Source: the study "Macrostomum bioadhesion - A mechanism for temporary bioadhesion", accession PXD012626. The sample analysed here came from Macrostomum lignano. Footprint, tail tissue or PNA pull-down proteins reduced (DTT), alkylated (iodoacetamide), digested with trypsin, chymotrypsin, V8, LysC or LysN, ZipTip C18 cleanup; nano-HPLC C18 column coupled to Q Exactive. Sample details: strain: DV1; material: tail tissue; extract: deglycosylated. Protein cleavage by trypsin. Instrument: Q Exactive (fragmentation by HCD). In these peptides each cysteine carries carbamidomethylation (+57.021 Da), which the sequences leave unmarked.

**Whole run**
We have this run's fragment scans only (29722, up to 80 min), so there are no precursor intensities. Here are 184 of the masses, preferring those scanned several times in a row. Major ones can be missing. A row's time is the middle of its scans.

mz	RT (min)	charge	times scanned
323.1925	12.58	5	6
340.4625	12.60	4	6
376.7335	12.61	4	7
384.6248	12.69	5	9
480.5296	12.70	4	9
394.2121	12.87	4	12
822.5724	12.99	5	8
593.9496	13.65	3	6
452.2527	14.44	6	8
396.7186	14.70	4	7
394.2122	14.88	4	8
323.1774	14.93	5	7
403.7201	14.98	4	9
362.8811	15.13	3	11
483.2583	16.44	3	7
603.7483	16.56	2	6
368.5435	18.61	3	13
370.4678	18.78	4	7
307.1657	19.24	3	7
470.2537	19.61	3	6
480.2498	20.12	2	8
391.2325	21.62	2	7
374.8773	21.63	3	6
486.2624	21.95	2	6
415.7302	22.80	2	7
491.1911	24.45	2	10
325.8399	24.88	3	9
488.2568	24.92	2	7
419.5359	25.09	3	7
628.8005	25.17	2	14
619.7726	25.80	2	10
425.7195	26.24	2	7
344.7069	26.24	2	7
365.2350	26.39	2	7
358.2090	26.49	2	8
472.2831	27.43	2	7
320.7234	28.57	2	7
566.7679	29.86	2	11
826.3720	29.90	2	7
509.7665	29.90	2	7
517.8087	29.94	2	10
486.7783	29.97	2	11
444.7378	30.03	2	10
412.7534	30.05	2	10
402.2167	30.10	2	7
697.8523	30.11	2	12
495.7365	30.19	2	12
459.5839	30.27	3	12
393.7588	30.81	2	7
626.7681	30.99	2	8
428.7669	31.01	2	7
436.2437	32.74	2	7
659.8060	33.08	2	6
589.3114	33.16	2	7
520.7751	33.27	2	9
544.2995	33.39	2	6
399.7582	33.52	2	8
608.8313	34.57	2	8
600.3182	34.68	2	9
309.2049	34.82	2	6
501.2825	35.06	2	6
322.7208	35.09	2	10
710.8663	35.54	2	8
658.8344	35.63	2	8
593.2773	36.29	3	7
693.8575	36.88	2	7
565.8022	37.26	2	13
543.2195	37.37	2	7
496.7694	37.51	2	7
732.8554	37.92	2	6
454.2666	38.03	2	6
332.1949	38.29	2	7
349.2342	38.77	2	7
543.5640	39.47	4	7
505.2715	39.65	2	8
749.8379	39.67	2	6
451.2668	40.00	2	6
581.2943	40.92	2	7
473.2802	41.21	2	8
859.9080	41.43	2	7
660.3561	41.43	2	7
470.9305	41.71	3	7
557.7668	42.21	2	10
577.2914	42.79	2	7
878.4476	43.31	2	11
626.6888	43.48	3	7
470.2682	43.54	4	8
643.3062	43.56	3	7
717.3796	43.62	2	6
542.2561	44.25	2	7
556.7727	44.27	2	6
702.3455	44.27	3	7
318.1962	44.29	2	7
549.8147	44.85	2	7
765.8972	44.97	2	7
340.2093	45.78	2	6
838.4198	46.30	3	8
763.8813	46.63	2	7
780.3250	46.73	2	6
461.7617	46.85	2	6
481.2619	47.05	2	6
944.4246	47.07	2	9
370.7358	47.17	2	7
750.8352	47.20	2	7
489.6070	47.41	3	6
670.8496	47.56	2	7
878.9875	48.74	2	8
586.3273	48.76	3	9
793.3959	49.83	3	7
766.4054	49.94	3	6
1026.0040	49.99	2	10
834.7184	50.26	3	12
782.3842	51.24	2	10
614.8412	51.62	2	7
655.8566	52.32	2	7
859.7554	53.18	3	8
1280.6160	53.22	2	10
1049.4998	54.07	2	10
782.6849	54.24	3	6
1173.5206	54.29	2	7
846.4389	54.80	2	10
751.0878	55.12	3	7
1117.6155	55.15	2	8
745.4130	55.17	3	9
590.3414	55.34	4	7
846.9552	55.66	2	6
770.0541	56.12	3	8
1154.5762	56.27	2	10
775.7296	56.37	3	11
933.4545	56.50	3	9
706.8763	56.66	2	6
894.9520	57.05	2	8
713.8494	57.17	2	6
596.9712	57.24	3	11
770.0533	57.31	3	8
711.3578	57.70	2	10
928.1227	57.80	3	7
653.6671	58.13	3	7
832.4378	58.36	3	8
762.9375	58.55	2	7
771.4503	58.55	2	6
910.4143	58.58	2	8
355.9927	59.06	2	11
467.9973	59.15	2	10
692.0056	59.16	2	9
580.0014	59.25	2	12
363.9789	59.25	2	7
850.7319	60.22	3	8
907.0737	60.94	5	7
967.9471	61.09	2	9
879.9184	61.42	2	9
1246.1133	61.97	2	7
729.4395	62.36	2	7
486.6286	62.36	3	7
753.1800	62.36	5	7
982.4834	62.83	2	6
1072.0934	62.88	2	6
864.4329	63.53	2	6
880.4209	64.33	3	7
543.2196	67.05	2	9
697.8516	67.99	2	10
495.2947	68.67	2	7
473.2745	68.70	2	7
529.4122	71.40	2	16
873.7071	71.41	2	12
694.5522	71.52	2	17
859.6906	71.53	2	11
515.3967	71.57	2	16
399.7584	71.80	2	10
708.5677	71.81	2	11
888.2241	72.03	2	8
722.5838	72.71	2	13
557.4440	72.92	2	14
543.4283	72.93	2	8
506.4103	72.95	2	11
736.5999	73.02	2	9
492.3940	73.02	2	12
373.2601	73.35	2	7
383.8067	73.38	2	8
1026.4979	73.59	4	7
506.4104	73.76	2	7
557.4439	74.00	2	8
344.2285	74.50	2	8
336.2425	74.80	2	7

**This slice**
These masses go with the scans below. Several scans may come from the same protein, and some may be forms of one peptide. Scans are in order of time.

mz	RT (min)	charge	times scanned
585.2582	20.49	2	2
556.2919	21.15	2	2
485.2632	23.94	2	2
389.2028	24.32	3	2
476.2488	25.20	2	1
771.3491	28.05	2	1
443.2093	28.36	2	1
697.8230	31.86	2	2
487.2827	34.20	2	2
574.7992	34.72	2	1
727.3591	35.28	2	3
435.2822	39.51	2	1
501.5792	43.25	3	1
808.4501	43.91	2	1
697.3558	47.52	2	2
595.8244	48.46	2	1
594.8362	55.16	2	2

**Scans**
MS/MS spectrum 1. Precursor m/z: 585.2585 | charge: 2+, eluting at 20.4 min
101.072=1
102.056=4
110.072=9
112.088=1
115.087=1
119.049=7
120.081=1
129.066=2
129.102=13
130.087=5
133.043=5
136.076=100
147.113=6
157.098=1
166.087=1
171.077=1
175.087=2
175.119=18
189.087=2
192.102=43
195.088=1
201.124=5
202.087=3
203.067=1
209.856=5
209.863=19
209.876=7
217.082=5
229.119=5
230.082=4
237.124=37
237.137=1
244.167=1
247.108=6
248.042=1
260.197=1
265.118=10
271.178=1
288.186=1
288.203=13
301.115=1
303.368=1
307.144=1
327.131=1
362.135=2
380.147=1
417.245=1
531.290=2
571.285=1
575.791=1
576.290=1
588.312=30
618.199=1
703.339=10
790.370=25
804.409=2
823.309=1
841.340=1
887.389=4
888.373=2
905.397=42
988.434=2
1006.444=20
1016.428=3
Matched peaks: Imm-E 102.06, Imm-R-NH3 112.09, Imm-Y 136.08, y1+ 175.12, TD-CO internal 189.09, DS internal 203.07, TD internal 217.08, a2+ 237.12, b2-H2O+ 247.11, b2+ 265.12, y2-NH3+ 271.18, y2+ 288.20, GNE internal 301.12, b3-H2O+ 362.14, b3+ 380.15, y3+ 417.25, y4+ 531.29, y5-NH3+ 571.29, y5+ 588.31, y6+ 703.34, y7+ 790.37, y8-H2O+ 887.39, y8-NH3+ 888.37, y8+ 905.40, y9-H2O+ 988.43, y9+ 1006.44
Ranking:
1. YTDSDGNEIR (99%)
Protein: Aminopeptidase (A0A1I8JMB8)

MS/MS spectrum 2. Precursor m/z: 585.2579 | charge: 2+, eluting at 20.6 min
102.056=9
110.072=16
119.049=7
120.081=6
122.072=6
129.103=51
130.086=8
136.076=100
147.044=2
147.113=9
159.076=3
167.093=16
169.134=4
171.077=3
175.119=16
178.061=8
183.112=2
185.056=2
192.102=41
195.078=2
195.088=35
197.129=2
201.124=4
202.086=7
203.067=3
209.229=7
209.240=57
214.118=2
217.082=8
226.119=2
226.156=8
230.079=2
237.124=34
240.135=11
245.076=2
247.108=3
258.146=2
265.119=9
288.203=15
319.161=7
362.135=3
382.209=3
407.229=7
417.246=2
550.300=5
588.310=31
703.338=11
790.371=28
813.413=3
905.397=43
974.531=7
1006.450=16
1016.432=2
The same precursor as scan 1 and at about the same time. Shared peaks include that scan's y1+, y2+, y3+, y5+, y6+, y7+, y8+ and y9+.
Matched peaks: Imm-E 102.06, Imm-Y 136.08, y1+ 175.12, DS-H2O internal 185.06, DS internal 203.07, TD internal 217.08, a2+ 237.12, b2-H2O+ 247.11, b2+ 265.12, y2+ 288.20, b3-H2O+ 362.14, y3+ 417.25, y5+ 588.31, y6+ 703.34, y7+ 790.37, y8+ 905.40, y9+ 1006.45
Ranking:
1. YTDSDGNEIR (99%)
Protein: Aminopeptidase (A0A1I8JMB8)

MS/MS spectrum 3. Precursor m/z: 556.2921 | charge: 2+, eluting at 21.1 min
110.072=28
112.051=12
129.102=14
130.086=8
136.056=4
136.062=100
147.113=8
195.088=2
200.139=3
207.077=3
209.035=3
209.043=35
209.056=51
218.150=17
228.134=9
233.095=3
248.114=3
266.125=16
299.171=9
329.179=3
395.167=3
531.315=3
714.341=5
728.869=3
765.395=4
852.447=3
Matched peaks: Imm-H 110.07, y1-H2O+ 129.10, y1-NH3+ 130.09, y1+ 147.11, y2-H2O+ 200.14, y2+ 218.15, b3-H2O+ 248.11, b3+ 266.13, y3-H2O+ 329.18, b4+ 395.17, y5+ 531.32, b8+ 765.40
Ranking:
1. AGHESVLAEAK (99%)
Protein: Aminopeptidase (A0A1I8JMB8)

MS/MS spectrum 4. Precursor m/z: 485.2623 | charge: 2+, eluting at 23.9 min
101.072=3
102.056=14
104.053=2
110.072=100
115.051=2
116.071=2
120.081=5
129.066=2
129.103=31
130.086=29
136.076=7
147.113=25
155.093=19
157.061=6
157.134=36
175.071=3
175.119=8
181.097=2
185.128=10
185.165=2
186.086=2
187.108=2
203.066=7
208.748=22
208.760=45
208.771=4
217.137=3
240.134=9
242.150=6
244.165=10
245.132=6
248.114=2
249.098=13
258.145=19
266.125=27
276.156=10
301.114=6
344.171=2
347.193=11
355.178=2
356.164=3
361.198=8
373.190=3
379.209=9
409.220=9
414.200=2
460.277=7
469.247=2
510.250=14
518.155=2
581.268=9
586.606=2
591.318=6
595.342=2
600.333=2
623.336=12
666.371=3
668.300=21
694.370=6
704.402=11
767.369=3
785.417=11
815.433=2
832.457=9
Matched peaks: Imm-Q 101.07, Imm-E 102.06, Imm-M 104.05, Imm-H 110.07, y1-H2O+ 129.10, y1-NH3+ 130.09, y1+ 147.11, LA-CO internal 157.13, LA internal 185.13, LM-CO internal 217.14, QL internal 242.15, LM internal 245.13, b2-H2O+ 248.11, b2-NH3+ 249.10, y2-H2O+ 258.15, b2+ 266.13, y2+ 276.16, y3+ 347.19, b3-H2O+ 361.20, QLM internal 373.19, b3+ 379.21, y4+ 460.28, b4+ 510.25, y5+ 591.32, a5+ 595.34, b5+ 623.34, b6+ 694.37, y6+ 704.40, y7-NH3+ 815.43, y7+ 832.46
Ranking:
1. HQLMLAEK (99%)
Protein: Aminopeptidase (A0A1I8JMB8)

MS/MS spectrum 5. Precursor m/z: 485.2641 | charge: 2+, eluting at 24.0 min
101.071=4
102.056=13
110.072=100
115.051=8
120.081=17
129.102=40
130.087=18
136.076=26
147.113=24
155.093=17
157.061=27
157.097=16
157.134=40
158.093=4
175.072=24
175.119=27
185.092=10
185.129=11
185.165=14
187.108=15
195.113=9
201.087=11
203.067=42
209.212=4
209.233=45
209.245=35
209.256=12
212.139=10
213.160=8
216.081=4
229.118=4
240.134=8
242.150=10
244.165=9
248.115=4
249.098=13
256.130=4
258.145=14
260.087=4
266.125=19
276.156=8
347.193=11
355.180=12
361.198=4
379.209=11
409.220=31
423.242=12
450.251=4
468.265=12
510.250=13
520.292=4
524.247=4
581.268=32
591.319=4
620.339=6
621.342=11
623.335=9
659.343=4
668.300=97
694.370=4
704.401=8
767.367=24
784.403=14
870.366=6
Same precursor as scan 4 and at about the same time. Shared peaks include scan 4's b4+, b5+, b6+, y1+, y2+, y3+, y5+ and y6+.
Matched peaks: Imm-Q 101.07, Imm-E 102.06, Imm-H 110.07, y1-H2O+ 129.10, y1-NH3+ 130.09, y1+ 147.11, b2-H2O+ 248.12, b2-NH3+ 249.10, y2-H2O+ 258.15, b2+ 266.13, y2+ 276.16, y3+ 347.19, b3-H2O+ 361.20, b3+ 379.21, b4+ 510.25, y5+ 591.32, b5+ 623.34, b6+ 694.37, y6+ 704.40
Ranking:
1. HQLMLAEK (99%)
Protein: Aminopeptidase (A0A1I8JMB8)

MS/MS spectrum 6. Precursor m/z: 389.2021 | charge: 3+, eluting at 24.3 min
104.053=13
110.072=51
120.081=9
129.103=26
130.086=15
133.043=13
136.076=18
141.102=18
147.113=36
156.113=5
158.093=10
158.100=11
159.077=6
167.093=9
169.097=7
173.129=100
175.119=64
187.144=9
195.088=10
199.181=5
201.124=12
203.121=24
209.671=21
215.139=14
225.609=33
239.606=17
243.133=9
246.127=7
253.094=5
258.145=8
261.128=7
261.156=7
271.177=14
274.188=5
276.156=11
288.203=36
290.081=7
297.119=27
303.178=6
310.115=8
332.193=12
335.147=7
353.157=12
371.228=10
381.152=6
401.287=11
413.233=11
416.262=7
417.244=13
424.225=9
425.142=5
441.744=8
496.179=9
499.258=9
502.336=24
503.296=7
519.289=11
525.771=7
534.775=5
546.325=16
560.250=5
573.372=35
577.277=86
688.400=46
Matched peaks: Imm-H 110.07, a2+ 141.10, y1-NH3+ 158.09, b2+ 169.10, y1+ 175.12, b5++ 239.61, y2-NH3+ 271.18, y2+ 288.20, b6++ 297.12, DGH internal 310.12, ADGH internal 381.15, y3+ 401.29, y7++ 413.23, DGHD internal 425.14, y8++ 441.74, y9++ 499.26, y4+ 502.34, y10-H2O++ 525.77, y10++ 534.78, y5+ 573.37, y6+ 688.40
Ranking:
1. PADGHDATLLR (90%)
Protein: Aminopeptidase (A0A1I8JMB8)

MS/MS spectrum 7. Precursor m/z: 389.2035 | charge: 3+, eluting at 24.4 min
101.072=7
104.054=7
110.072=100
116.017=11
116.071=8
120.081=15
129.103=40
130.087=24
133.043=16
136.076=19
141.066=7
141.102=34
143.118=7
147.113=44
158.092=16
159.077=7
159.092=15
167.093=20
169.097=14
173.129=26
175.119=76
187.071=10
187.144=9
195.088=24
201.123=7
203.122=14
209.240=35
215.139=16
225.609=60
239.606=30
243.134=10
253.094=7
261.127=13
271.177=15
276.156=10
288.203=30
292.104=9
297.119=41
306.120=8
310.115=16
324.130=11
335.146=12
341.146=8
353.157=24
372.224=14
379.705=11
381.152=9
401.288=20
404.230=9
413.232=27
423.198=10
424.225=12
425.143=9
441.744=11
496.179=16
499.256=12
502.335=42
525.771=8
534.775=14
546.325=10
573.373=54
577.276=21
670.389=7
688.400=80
Same precursor as scan 6 and at about the same time. The peaks in common include scan 6's y3+, y4+, y5+, y6+, y7++, y8++, y9++ and y10++.
Matched peaks: Imm-H 110.07, a2+ 141.10, y1-NH3+ 158.09, AD-CO internal 159.08, GH-CO internal 167.09, b2+ 169.10, y1+ 175.12, AD internal 187.07, TL-CO internal 187.14, GH internal 195.09, TL internal 215.14, b5++ 239.61, HD internal 253.09, y2-NH3+ 271.18, y2+ 288.20, b6++ 297.12, DGH internal 310.12, HDA internal 324.13, b4+ 341.15, ADGH internal 381.15, y3+ 401.29, y7-H2O++ 404.23, y7++ 413.23, DGHD internal 425.14, y8++ 441.74, y9++ 499.26, y4+ 502.34, y10-H2O++ 525.77, y10++ 534.78, y5+ 573.37, y6-H2O+ 670.39, y6+ 688.40
Ranking:
1. PADGHDATLLR (99%)
Protein: Aminopeptidase (A0A1I8JMB8)

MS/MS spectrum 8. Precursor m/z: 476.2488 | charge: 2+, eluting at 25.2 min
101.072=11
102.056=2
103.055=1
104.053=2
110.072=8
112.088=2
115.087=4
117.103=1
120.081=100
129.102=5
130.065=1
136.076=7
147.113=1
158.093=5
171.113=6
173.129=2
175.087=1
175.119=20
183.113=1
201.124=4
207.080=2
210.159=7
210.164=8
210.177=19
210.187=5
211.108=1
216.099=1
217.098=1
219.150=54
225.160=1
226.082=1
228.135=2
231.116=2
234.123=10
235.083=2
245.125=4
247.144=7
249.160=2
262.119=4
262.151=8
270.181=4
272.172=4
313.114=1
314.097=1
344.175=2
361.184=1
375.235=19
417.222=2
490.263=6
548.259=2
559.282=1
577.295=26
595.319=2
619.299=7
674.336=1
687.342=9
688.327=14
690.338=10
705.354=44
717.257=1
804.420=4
Matched peaks: Imm-Q 101.07, Imm-R-NH3 112.09, Imm-F 120.08, y1-NH3+ 158.09, LS-CO internal 173.13, y1+ 175.12, LS-H2O internal 183.11, LS internal 201.12, QS internal 216.10, a2+ 219.15, VQ internal 228.14, y2-NH3+ 245.13, b2+ 247.14, y2+ 262.15, y6-H2O++ 344.18, y3+ 375.24, y4+ 490.26, y5-H2O+ 559.28, y5+ 577.30, y6-H2O+ 687.34, y6-NH3+ 688.33, y6+ 705.35, y7+ 804.42
Ranking:
1. FVQSDLSR (99%)
Protein: Aminopeptidase (A0A1I8JMB8)
Probably co-isolated: NFAAMNQR/2 at m/z 476.23, with b2+ 262.12, y3+ 417.22, y4+ 548.26, y5+ 619.30, y6+ 690.34

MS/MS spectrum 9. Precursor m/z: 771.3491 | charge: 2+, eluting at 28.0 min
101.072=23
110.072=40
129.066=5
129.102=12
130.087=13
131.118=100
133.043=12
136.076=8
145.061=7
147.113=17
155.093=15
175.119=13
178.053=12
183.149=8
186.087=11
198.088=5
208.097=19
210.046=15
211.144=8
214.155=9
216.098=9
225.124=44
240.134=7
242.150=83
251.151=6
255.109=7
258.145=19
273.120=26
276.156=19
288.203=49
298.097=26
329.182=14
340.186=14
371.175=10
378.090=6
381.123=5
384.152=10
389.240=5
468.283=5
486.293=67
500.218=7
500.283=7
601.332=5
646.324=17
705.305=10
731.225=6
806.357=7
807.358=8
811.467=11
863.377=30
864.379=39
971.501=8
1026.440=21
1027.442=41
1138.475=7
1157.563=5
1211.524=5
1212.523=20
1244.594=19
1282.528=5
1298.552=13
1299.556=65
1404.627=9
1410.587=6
Matched peaks: Imm-H 110.07, Imm-C(cam) 133.04, y1+ 175.12, y2+ 288.20, b2+ 298.10, y4+ 500.28, y5+ 601.33, b6+ 731.23, y7+ 811.47, y8+ 971.50, y10+ 1157.56, y11+ 1244.59, y12+ 1404.63
Ranking:
1. HCSGECPITPDLR (99%)
Protein: Aminopeptidase (A0A1I8JMB8)
Probably co-isolated: LQSGQYGCCPLEK/2 at m/z 770.35, with y1+ 147.11, b2+ 242.15, y2+ 276.16, b3+ 329.18, y3+ 389.24, y4+ 486.29, y5+ 646.32, y6+ 806.36, y7+ 863.38, y8+ 1026.44, y10+ 1211.52, y11+ 1298.55

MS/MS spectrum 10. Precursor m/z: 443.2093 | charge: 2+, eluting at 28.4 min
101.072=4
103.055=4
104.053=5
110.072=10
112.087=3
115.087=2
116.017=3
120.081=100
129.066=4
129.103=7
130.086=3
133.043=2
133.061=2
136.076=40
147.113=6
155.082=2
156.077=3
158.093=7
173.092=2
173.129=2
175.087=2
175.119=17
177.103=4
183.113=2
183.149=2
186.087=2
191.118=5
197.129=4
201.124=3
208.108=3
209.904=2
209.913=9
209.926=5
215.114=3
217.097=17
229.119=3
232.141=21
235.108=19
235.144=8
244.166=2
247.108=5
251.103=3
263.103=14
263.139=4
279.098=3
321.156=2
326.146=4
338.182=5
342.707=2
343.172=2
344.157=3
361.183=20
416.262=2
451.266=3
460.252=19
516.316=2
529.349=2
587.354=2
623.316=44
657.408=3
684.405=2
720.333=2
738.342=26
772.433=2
Matched peaks: Imm-R-NH3 112.09, Imm-F 120.08, Imm-Y 136.08, y1-NH3+ 158.09, y1+ 175.12, VE-CO internal 201.12, y2-NH3+ 215.11, VE internal 229.12, y2+ 232.14, a2+ 235.11, YV-CO internal 235.14, DY-CO internal 251.10, b2+ 263.10, YV internal 263.14, DY internal 279.10, y3-H2O+ 343.17, y3-NH3+ 344.16, y3+ 361.18, y4+ 460.25, y5+ 623.32, y6-H2O+ 720.33, y6+ 738.34
Ranking:
1. FDYVEGR (99%)
Protein: Aminopeptidase (A0A1I8JMB8)

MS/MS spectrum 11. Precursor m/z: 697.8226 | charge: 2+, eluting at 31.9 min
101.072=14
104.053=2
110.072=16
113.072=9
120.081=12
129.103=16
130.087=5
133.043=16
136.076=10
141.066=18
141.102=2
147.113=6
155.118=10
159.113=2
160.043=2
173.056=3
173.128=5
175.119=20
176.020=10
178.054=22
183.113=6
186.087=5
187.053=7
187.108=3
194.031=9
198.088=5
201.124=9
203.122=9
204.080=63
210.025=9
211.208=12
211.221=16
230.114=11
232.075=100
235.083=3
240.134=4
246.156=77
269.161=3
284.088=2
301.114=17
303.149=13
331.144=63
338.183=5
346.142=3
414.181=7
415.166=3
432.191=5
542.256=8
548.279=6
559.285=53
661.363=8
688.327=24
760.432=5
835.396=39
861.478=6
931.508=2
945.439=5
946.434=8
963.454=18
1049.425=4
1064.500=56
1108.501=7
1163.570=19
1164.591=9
Matched peaks: Imm-Q 101.07, Imm-F 120.08, a1+ 133.04, VT-CO internal 173.13, y1+ 175.12, VT-H2O internal 183.11, VT internal 201.12, a2+ 204.08, TQ internal 230.11, b2+ 232.08, y2+ 246.16, a3+ 303.15, b3+ 331.14, b4-H2O+ 414.18, b4+ 432.19, y5-NH3+ 542.26, y5+ 559.29, y6+ 688.33, y7+ 835.40, y8-H2O+ 945.44, y8-NH3+ 946.43, y8+ 963.45, y9+ 1064.50, y10+ 1163.57
Ranking:
1. CAVTQFEPTDAR (99%)
Protein: Aminopeptidase (A0A1I8JMB8)

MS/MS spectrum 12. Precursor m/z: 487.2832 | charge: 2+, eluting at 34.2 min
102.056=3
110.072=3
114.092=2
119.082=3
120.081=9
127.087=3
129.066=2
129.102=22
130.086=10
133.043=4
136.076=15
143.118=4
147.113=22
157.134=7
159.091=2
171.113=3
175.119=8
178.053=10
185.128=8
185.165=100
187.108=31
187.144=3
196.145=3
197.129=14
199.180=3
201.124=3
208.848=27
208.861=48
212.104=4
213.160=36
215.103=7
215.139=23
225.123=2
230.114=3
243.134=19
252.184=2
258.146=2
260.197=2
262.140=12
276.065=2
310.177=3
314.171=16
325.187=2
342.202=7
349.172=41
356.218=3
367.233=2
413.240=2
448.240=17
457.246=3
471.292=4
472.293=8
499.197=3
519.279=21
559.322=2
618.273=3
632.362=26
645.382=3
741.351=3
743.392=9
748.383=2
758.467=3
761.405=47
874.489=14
Matched peaks: Imm-E 102.06, y1-H2O+ 129.10, y1-NH3+ 130.09, AV-CO internal 143.12, y1+ 147.11, LA-CO internal 157.13, AV internal 171.11, LA internal 185.13, a2+ 185.17, VS internal 187.11, b2+ 213.16, LE-CO internal 215.14, LE-H2O internal 225.12, LE internal 243.13, AVS internal 258.15, y2+ 262.14, ELA internal 314.17, b3+ 342.20, y3+ 349.17, LEL internal 356.22, ELAV internal 413.24, y4+ 448.24, y5+ 519.28, y6+ 632.36, y7-H2O+ 743.39, y7+ 761.41, y8+ 874.49
Ranking:
1. VLELAVSDK (99%)
Protein: Aminopeptidase (A0A1I8JMB8)

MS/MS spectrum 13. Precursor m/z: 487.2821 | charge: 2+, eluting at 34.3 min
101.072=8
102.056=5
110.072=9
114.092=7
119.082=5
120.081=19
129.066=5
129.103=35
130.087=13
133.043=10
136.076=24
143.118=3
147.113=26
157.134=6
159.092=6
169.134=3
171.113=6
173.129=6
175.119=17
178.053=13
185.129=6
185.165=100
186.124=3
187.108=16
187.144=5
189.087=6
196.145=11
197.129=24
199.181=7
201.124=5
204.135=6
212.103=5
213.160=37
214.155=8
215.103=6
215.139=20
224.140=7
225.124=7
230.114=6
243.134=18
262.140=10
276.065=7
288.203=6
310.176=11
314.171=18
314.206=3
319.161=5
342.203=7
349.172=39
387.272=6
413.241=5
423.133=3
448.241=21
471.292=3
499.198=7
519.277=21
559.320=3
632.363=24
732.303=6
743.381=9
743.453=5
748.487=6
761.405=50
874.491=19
Same precursor as scan 12 and at about the same time. Recurring here: scan 12's y1+, y2+, y3+, y4+, y5+, y6+, y7+ and y8+.
Matched peaks: Imm-E 102.06, y1-H2O+ 129.10, y1-NH3+ 130.09, AV-CO internal 143.12, y1+ 147.11, LA-CO internal 157.13, AV internal 171.11, LA internal 185.13, a2+ 185.17, VS internal 187.11, b2+ 213.16, LE-CO internal 215.14, LE-H2O internal 225.12, LE internal 243.13, y2+ 262.14, ELA internal 314.17, a3+ 314.21, b3+ 342.20, y3+ 349.17, ELAV internal 413.24, y4+ 448.24, y5+ 519.28, y6+ 632.36, y7+ 761.41, y8+ 874.49
Ranking:
1. VLELAVSDK (99%)
Protein: Aminopeptidase (A0A1I8JMB8)

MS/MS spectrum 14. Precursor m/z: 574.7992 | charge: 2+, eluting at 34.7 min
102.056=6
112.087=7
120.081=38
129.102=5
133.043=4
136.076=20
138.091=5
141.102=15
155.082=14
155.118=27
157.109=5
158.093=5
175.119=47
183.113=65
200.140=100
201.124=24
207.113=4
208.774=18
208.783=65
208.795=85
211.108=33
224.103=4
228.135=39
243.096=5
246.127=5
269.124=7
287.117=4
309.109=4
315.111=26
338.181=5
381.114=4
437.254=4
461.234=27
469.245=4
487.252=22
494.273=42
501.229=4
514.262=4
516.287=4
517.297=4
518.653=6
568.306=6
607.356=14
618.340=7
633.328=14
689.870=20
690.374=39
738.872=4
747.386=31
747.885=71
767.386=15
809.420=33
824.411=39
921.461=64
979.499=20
Matched peaks: Imm-R-NH3 112.09, Imm-C(cam) 133.04, Imm-Y 136.08, y1-H2O+ 157.11, y1-NH3+ 158.09, y1+ 175.12, a2+ 200.14, b2-NH3+ 211.11, b2+ 228.14, NPG internal 269.12, PGC internal 315.11, y2+ 338.18, y3+ 437.25, y8++ 461.23, y4+ 494.27, y5+ 607.36, y6+ 767.39, y7+ 824.41, y8+ 921.46
Ranking:
1. LNPGCIGVYR (99%)
Protein: Aminopeptidase (A0A1I8JMB8)

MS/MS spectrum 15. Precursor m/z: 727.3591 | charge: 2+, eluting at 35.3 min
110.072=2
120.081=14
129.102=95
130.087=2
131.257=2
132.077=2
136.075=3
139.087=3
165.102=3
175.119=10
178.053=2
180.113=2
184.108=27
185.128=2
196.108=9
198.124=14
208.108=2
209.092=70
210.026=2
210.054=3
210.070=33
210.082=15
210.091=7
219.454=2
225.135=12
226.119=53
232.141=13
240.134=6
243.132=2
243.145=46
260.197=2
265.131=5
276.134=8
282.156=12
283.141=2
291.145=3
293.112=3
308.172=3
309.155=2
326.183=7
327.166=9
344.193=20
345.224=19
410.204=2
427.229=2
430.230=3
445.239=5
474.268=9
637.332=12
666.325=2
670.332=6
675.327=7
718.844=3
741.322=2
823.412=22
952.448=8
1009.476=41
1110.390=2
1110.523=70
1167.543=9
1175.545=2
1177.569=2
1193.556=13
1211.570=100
Matched peaks: none
Ranking: no peptide assigned

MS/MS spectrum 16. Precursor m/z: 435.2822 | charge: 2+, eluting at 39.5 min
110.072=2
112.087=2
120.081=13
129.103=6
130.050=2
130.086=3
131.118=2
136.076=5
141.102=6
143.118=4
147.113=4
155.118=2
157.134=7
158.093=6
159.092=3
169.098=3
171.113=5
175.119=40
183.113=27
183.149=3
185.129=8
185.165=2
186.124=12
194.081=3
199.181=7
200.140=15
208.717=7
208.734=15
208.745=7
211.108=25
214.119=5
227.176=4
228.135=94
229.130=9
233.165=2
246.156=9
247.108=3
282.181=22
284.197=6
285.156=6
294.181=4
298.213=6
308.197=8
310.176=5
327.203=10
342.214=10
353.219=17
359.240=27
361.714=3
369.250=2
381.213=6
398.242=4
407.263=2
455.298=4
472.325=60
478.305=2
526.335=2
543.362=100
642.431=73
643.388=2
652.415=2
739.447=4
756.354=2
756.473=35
Matched peaks: Imm-R-NH3 112.09, VA-CO internal 143.12, AI-CO internal 157.13, y1-NH3+ 158.09, VA internal 171.11, y1+ 175.12, AI internal 185.13, NV-CO internal 186.12, IL-CO internal 199.18, a2+ 200.14, b2-NH3+ 211.11, NV internal 214.12, IL internal 227.18, b2+ 228.14, y2-NH3+ 229.13, y2+ 246.16, VAI internal 284.20, NVA internal 285.16, AIL internal 298.21, b3-NH3+ 310.18, b3+ 327.20, y3-NH3+ 342.21, y3+ 359.24, AILA internal 369.25, b4-NH3+ 381.21, b4+ 398.24, y4-NH3+ 455.30, y4+ 472.33, y5-NH3+ 526.34, y5+ 543.36, y6+ 642.43, y7-NH3+ 739.45, y7+ 756.47
Ranking:
1. LNVAILAR (99%)
Protein: Aminopeptidase (A0A1I8JMB8)

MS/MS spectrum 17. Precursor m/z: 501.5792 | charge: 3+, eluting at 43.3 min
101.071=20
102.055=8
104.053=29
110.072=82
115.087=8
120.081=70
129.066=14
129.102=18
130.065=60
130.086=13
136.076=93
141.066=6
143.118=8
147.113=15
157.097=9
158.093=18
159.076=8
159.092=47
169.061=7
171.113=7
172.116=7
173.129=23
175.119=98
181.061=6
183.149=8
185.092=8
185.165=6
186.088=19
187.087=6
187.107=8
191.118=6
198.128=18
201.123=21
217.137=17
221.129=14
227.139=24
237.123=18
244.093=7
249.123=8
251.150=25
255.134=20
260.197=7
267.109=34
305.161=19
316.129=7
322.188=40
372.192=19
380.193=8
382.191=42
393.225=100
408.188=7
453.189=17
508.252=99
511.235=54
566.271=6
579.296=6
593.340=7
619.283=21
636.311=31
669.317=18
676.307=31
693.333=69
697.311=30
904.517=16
Matched peaks: Imm-Q 101.07, Imm-E 102.06, Imm-M 104.05, Imm-H 110.07, Imm-F 120.08, LG-CO internal 143.12, y1-NH3+ 158.09, Imm-W 159.09, LG internal 171.11, y1+ 175.12, GQ internal 186.09, a2+ 217.14, QD internal 244.09, LH internal 251.15, HE internal 267.11, y2-NH3+ 305.16, EW internal 316.13, y2+ 322.19, LHE internal 380.19, b3+ 382.19, y3+ 393.23, HEW internal 453.19, y4+ 508.25, b4+ 511.24, LHEW internal 566.27, y5-NH3+ 619.28, y5+ 636.31, a5+ 669.32, y6-NH3+ 676.31, y6+ 693.33, b5+ 697.31
Ranking:
1. MLHEWLGQDAFR (99%)
Protein: Aminopeptidase (A0A1I8JMB8)

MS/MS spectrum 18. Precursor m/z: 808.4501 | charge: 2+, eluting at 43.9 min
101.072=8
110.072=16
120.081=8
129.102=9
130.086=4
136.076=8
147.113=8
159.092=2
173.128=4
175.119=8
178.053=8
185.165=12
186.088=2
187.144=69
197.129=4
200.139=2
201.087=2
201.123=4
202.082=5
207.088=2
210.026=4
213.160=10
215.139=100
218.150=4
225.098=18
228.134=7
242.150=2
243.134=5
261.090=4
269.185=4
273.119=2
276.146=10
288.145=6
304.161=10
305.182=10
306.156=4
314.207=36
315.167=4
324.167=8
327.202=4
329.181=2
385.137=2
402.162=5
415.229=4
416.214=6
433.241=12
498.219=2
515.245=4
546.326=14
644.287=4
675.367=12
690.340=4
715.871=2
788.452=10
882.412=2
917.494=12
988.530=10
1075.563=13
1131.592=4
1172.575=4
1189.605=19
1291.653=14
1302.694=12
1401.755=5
Matched peaks: Imm-Q 101.07, y1-H2O+ 129.10, y1-NH3+ 130.09, y1+ 147.11, LV-CO internal 185.17, a2+ 187.14, b2-H2O+ 197.13, y2-H2O+ 200.14, AE internal 201.09, y2-NH3+ 201.12, NS internal 202.08, LV internal 213.16, b2+ 215.14, y2+ 218.15, LN internal 228.13, IQ internal 242.15, EI internal 243.13, NSA internal 273.12, y3+ 305.18, b3+ 314.21, LNS internal 315.17, VLN internal 327.20, IQS internal 329.18, NSAE internal 402.16, y4-H2O+ 415.23, y4-NH3+ 416.21, y4+ 433.24, y5+ 546.33, y6+ 675.37, y7+ 788.45, y8+ 917.49, y9+ 988.53, y10+ 1075.56, y11-NH3+ 1172.58, y11+ 1189.61, y12+ 1302.69, y13+ 1401.76
Ranking:
1. TLVLNSAEIEIQSAK (99%)
Protein: Aminopeptidase (A0A1I8JMB8)

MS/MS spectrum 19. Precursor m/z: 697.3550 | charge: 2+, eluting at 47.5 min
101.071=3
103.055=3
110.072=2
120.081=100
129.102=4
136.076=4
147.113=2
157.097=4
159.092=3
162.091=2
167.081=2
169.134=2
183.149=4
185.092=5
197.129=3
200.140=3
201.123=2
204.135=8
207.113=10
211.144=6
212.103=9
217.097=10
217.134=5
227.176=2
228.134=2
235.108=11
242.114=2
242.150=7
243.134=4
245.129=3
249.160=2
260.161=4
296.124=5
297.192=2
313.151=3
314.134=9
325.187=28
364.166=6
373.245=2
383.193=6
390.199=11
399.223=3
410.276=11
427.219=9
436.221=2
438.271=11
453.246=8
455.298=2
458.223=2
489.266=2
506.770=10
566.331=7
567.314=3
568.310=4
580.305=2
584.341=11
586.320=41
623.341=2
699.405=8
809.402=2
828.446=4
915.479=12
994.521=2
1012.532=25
Matched peaks: Imm-F 120.08, y1-H2O+ 129.10, y1+ 147.11, VG internal 157.10, PS-H2O internal 167.08, PV-CO internal 169.13, LP-CO internal 183.15, PS internal 185.09, PV internal 197.13, y2+ 204.14, a2+ 207.11, LP internal 211.14, b2-H2O+ 217.10, FP-CO internal 217.13, b2+ 235.11, EL internal 243.13, FP internal 245.13, PSE-H2O internal 296.12, PSE internal 314.13, b3-H2O+ 364.17, PVGE internal 383.19, y4+ 390.20, PSEL internal 427.22, y5+ 489.27, y10++ 506.77, y6-H2O+ 568.31, y11++ 580.31, y6+ 586.32, PSELPV internal 623.34, y7+ 699.41, y8+ 828.45, y9+ 915.48, y10-H2O+ 994.52, y10+ 1012.53
Ranking:
1. FSFPSELPVGEGK (99%)
Protein: Aminopeptidase (A0A1I8JMB8)

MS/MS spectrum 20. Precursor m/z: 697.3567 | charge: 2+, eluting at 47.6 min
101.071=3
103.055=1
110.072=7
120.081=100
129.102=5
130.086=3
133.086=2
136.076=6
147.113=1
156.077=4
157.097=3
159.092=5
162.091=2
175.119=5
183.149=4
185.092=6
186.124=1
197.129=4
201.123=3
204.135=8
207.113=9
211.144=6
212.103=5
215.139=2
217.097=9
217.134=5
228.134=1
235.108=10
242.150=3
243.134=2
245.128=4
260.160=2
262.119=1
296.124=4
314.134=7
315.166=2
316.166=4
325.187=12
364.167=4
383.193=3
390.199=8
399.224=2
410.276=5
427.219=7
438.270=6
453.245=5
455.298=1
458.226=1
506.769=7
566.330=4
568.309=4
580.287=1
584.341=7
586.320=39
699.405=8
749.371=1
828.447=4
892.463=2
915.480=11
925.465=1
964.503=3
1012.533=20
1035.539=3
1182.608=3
Same precursor as scan 19 and at about the same time. The peaks in common include scan 19's y2+, y4+, y6+, y7+, y8+, y9+, y10+ and y10++.
Matched peaks: Imm-F 120.08, y1-H2O+ 129.10, y1-NH3+ 130.09, y1+ 147.11, VG internal 157.10, LP-CO internal 183.15, PS internal 185.09, y2-H2O+ 186.12, PV internal 197.13, y2+ 204.14, a2+ 207.11, LP internal 211.14, EL-CO internal 215.14, b2-H2O+ 217.10, FP-CO internal 217.13, b2+ 235.11, EL internal 243.13, FP internal 245.13, PSE-H2O internal 296.12, PSE internal 314.13, y3-H2O+ 315.17, b3-H2O+ 364.17, PVGE internal 383.19, y4+ 390.20, PSEL internal 427.22, y10++ 506.77, y6-H2O+ 568.31, y6+ 586.32, y7+ 699.41, y8+ 828.45, y9+ 915.48, y10+ 1012.53
Ranking:
1. FSFPSELPVGEGK (99%)
Protein: Aminopeptidase (A0A1I8JMB8)

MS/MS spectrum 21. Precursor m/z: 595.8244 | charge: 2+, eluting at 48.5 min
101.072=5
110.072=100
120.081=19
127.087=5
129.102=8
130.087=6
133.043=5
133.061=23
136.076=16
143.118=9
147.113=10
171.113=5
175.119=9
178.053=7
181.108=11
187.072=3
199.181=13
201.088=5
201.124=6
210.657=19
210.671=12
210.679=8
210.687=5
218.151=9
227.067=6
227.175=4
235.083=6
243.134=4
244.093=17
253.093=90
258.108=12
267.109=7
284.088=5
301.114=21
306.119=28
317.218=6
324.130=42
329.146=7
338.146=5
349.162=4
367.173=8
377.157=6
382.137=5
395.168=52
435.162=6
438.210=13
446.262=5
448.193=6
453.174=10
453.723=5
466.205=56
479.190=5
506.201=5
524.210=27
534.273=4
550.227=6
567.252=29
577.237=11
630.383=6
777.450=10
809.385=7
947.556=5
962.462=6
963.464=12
Matched peaks: Imm-Q 101.07, Imm-F 120.08, y1-H2O+ 129.10, y1-NH3+ 130.09, y1+ 147.11, y2-NH3+ 201.12, y2+ 218.15, b2-NH3+ 227.07, b2+ 244.09, b3-NH3+ 284.09, b3+ 301.11, y3+ 317.22, y4+ 446.26, y6+ 630.38, y7+ 777.45, y9+ 947.56
Ranking:
1. DQGLFALEVAK (90%)
Protein: Aminopeptidase (A0A1I8JMB8)

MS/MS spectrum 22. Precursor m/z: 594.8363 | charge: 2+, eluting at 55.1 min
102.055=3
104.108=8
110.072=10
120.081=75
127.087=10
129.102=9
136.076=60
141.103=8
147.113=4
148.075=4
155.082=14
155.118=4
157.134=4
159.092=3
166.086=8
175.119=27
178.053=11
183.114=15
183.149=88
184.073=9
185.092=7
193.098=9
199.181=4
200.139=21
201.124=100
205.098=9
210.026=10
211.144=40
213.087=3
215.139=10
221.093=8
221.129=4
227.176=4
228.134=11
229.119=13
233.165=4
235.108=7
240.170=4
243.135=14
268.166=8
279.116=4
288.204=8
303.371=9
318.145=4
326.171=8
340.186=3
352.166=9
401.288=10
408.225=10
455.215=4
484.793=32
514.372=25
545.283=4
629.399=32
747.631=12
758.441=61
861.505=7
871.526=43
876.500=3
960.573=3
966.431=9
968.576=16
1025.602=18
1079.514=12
Matched peaks: Imm-E 102.06, Imm-Y 136.08, y1+ 175.12, a2+ 193.10, b2+ 221.09, GPL internal 268.17, y2+ 288.20, b3+ 318.15, PLE internal 340.19, y3+ 401.29, PLED internal 455.22, y8++ 484.79, y4+ 514.37, y5+ 629.40, y6+ 758.44, y7+ 871.53, y8+ 968.58, y9+ 1025.60
Ranking:
1. YGPLEDILLR (99%)
Protein: RRM domain-containing protein (BOX15_Mlig012884g1, A0A267DJN9)

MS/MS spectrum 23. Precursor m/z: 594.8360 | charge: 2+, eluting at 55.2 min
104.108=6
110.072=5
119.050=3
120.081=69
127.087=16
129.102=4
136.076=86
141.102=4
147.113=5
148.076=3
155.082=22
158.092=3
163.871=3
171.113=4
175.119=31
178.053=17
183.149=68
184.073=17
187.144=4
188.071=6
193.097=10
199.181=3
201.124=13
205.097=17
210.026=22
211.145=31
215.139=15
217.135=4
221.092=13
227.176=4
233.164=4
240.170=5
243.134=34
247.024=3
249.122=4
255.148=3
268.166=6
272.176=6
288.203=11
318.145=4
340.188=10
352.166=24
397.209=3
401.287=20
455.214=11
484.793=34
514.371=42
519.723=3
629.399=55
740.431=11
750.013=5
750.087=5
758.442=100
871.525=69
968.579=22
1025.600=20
Same precursor as scan 22 and at about the same time. Recurring here: that scan's y3+, y4+, y5+, y6+, y7+, y8+, y8++ and y9+.
Matched peaks: GP-CO internal 127.09, Imm-Y 136.08, GP internal 155.08, y1-NH3+ 158.09, y1+ 175.12, PL-CO internal 183.15, a2+ 193.10, IL-CO internal 199.18, PL internal 211.15, LE-CO internal 215.14, b2+ 221.09, IL internal 227.18, LE internal 243.13, GPL internal 268.17, y2+ 288.20, b3+ 318.15, PLE internal 340.19, GPLE internal 397.21, y3+ 401.29, PLED internal 455.21, y8++ 484.79, y4+ 514.37, y5+ 629.40, y6-H2O+ 740.43, y6+ 758.44, y7+ 871.53, y8+ 968.58, y9+ 1025.60
Ranking:
1. YGPLEDILLR (99%)
Protein: RRM domain-containing protein (BOX15_Mlig012884g1, A0A267DJN9)

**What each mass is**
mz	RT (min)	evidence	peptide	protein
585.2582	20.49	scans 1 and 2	YTDSDGNEIR	Aminopeptidase (A0A1I8JMB8)
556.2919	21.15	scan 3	AGHESVLAEAK	Aminopeptidase (A0A1I8JMB8)
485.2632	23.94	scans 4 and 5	HQLMLAEK	Aminopeptidase (A0A1I8JMB8)
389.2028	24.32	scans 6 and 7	PADGHDATLLR	Aminopeptidase (A0A1I8JMB8)
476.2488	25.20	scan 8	FVQSDLSR	Aminopeptidase (A0A1I8JMB8)
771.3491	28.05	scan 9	HCSGECPITPDLR	Aminopeptidase (A0A1I8JMB8)
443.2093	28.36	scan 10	FDYVEGR	Aminopeptidase (A0A1I8JMB8)
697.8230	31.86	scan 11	CAVTQFEPTDAR	Aminopeptidase (A0A1I8JMB8)
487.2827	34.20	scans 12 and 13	VLELAVSDK	Aminopeptidase (A0A1I8JMB8)
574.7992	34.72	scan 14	LNPGCIGVYR	Aminopeptidase (A0A1I8JMB8)
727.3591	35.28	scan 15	unknown	-
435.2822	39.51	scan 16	LNVAILAR	Aminopeptidase (A0A1I8JMB8)
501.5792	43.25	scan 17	MLHEWLGQDAFR	Aminopeptidase (A0A1I8JMB8)
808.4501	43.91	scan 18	TLVLNSAEIEIQSAK	Aminopeptidase (A0A1I8JMB8)
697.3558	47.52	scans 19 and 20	FSFPSELPVGEGK	Aminopeptidase (A0A1I8JMB8)
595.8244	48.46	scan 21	DQGLFALEVAK	Aminopeptidase (A0A1I8JMB8)
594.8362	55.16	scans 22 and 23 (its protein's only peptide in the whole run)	YGPLEDILLR	RRM domain-containing protein (A0A267DJN9) (rests on one peptide)

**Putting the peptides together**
- Scans 1, 2, 3, 4, 5, 6, 7, 8, 9, 10, 11, 12, 13, 14, 16, 17, 18, 19, 20 and 21: 15 peptides of Aminopeptidase (A0A1I8JMB8). These scans cover residues 270-284, 303-315, 336-357, 423-429, 446-456, 569-576, 599-610, 707-714, 728-737, 843-853, 863-873, 879-891, 948-956 and 1045-1052 of its 1066 residues.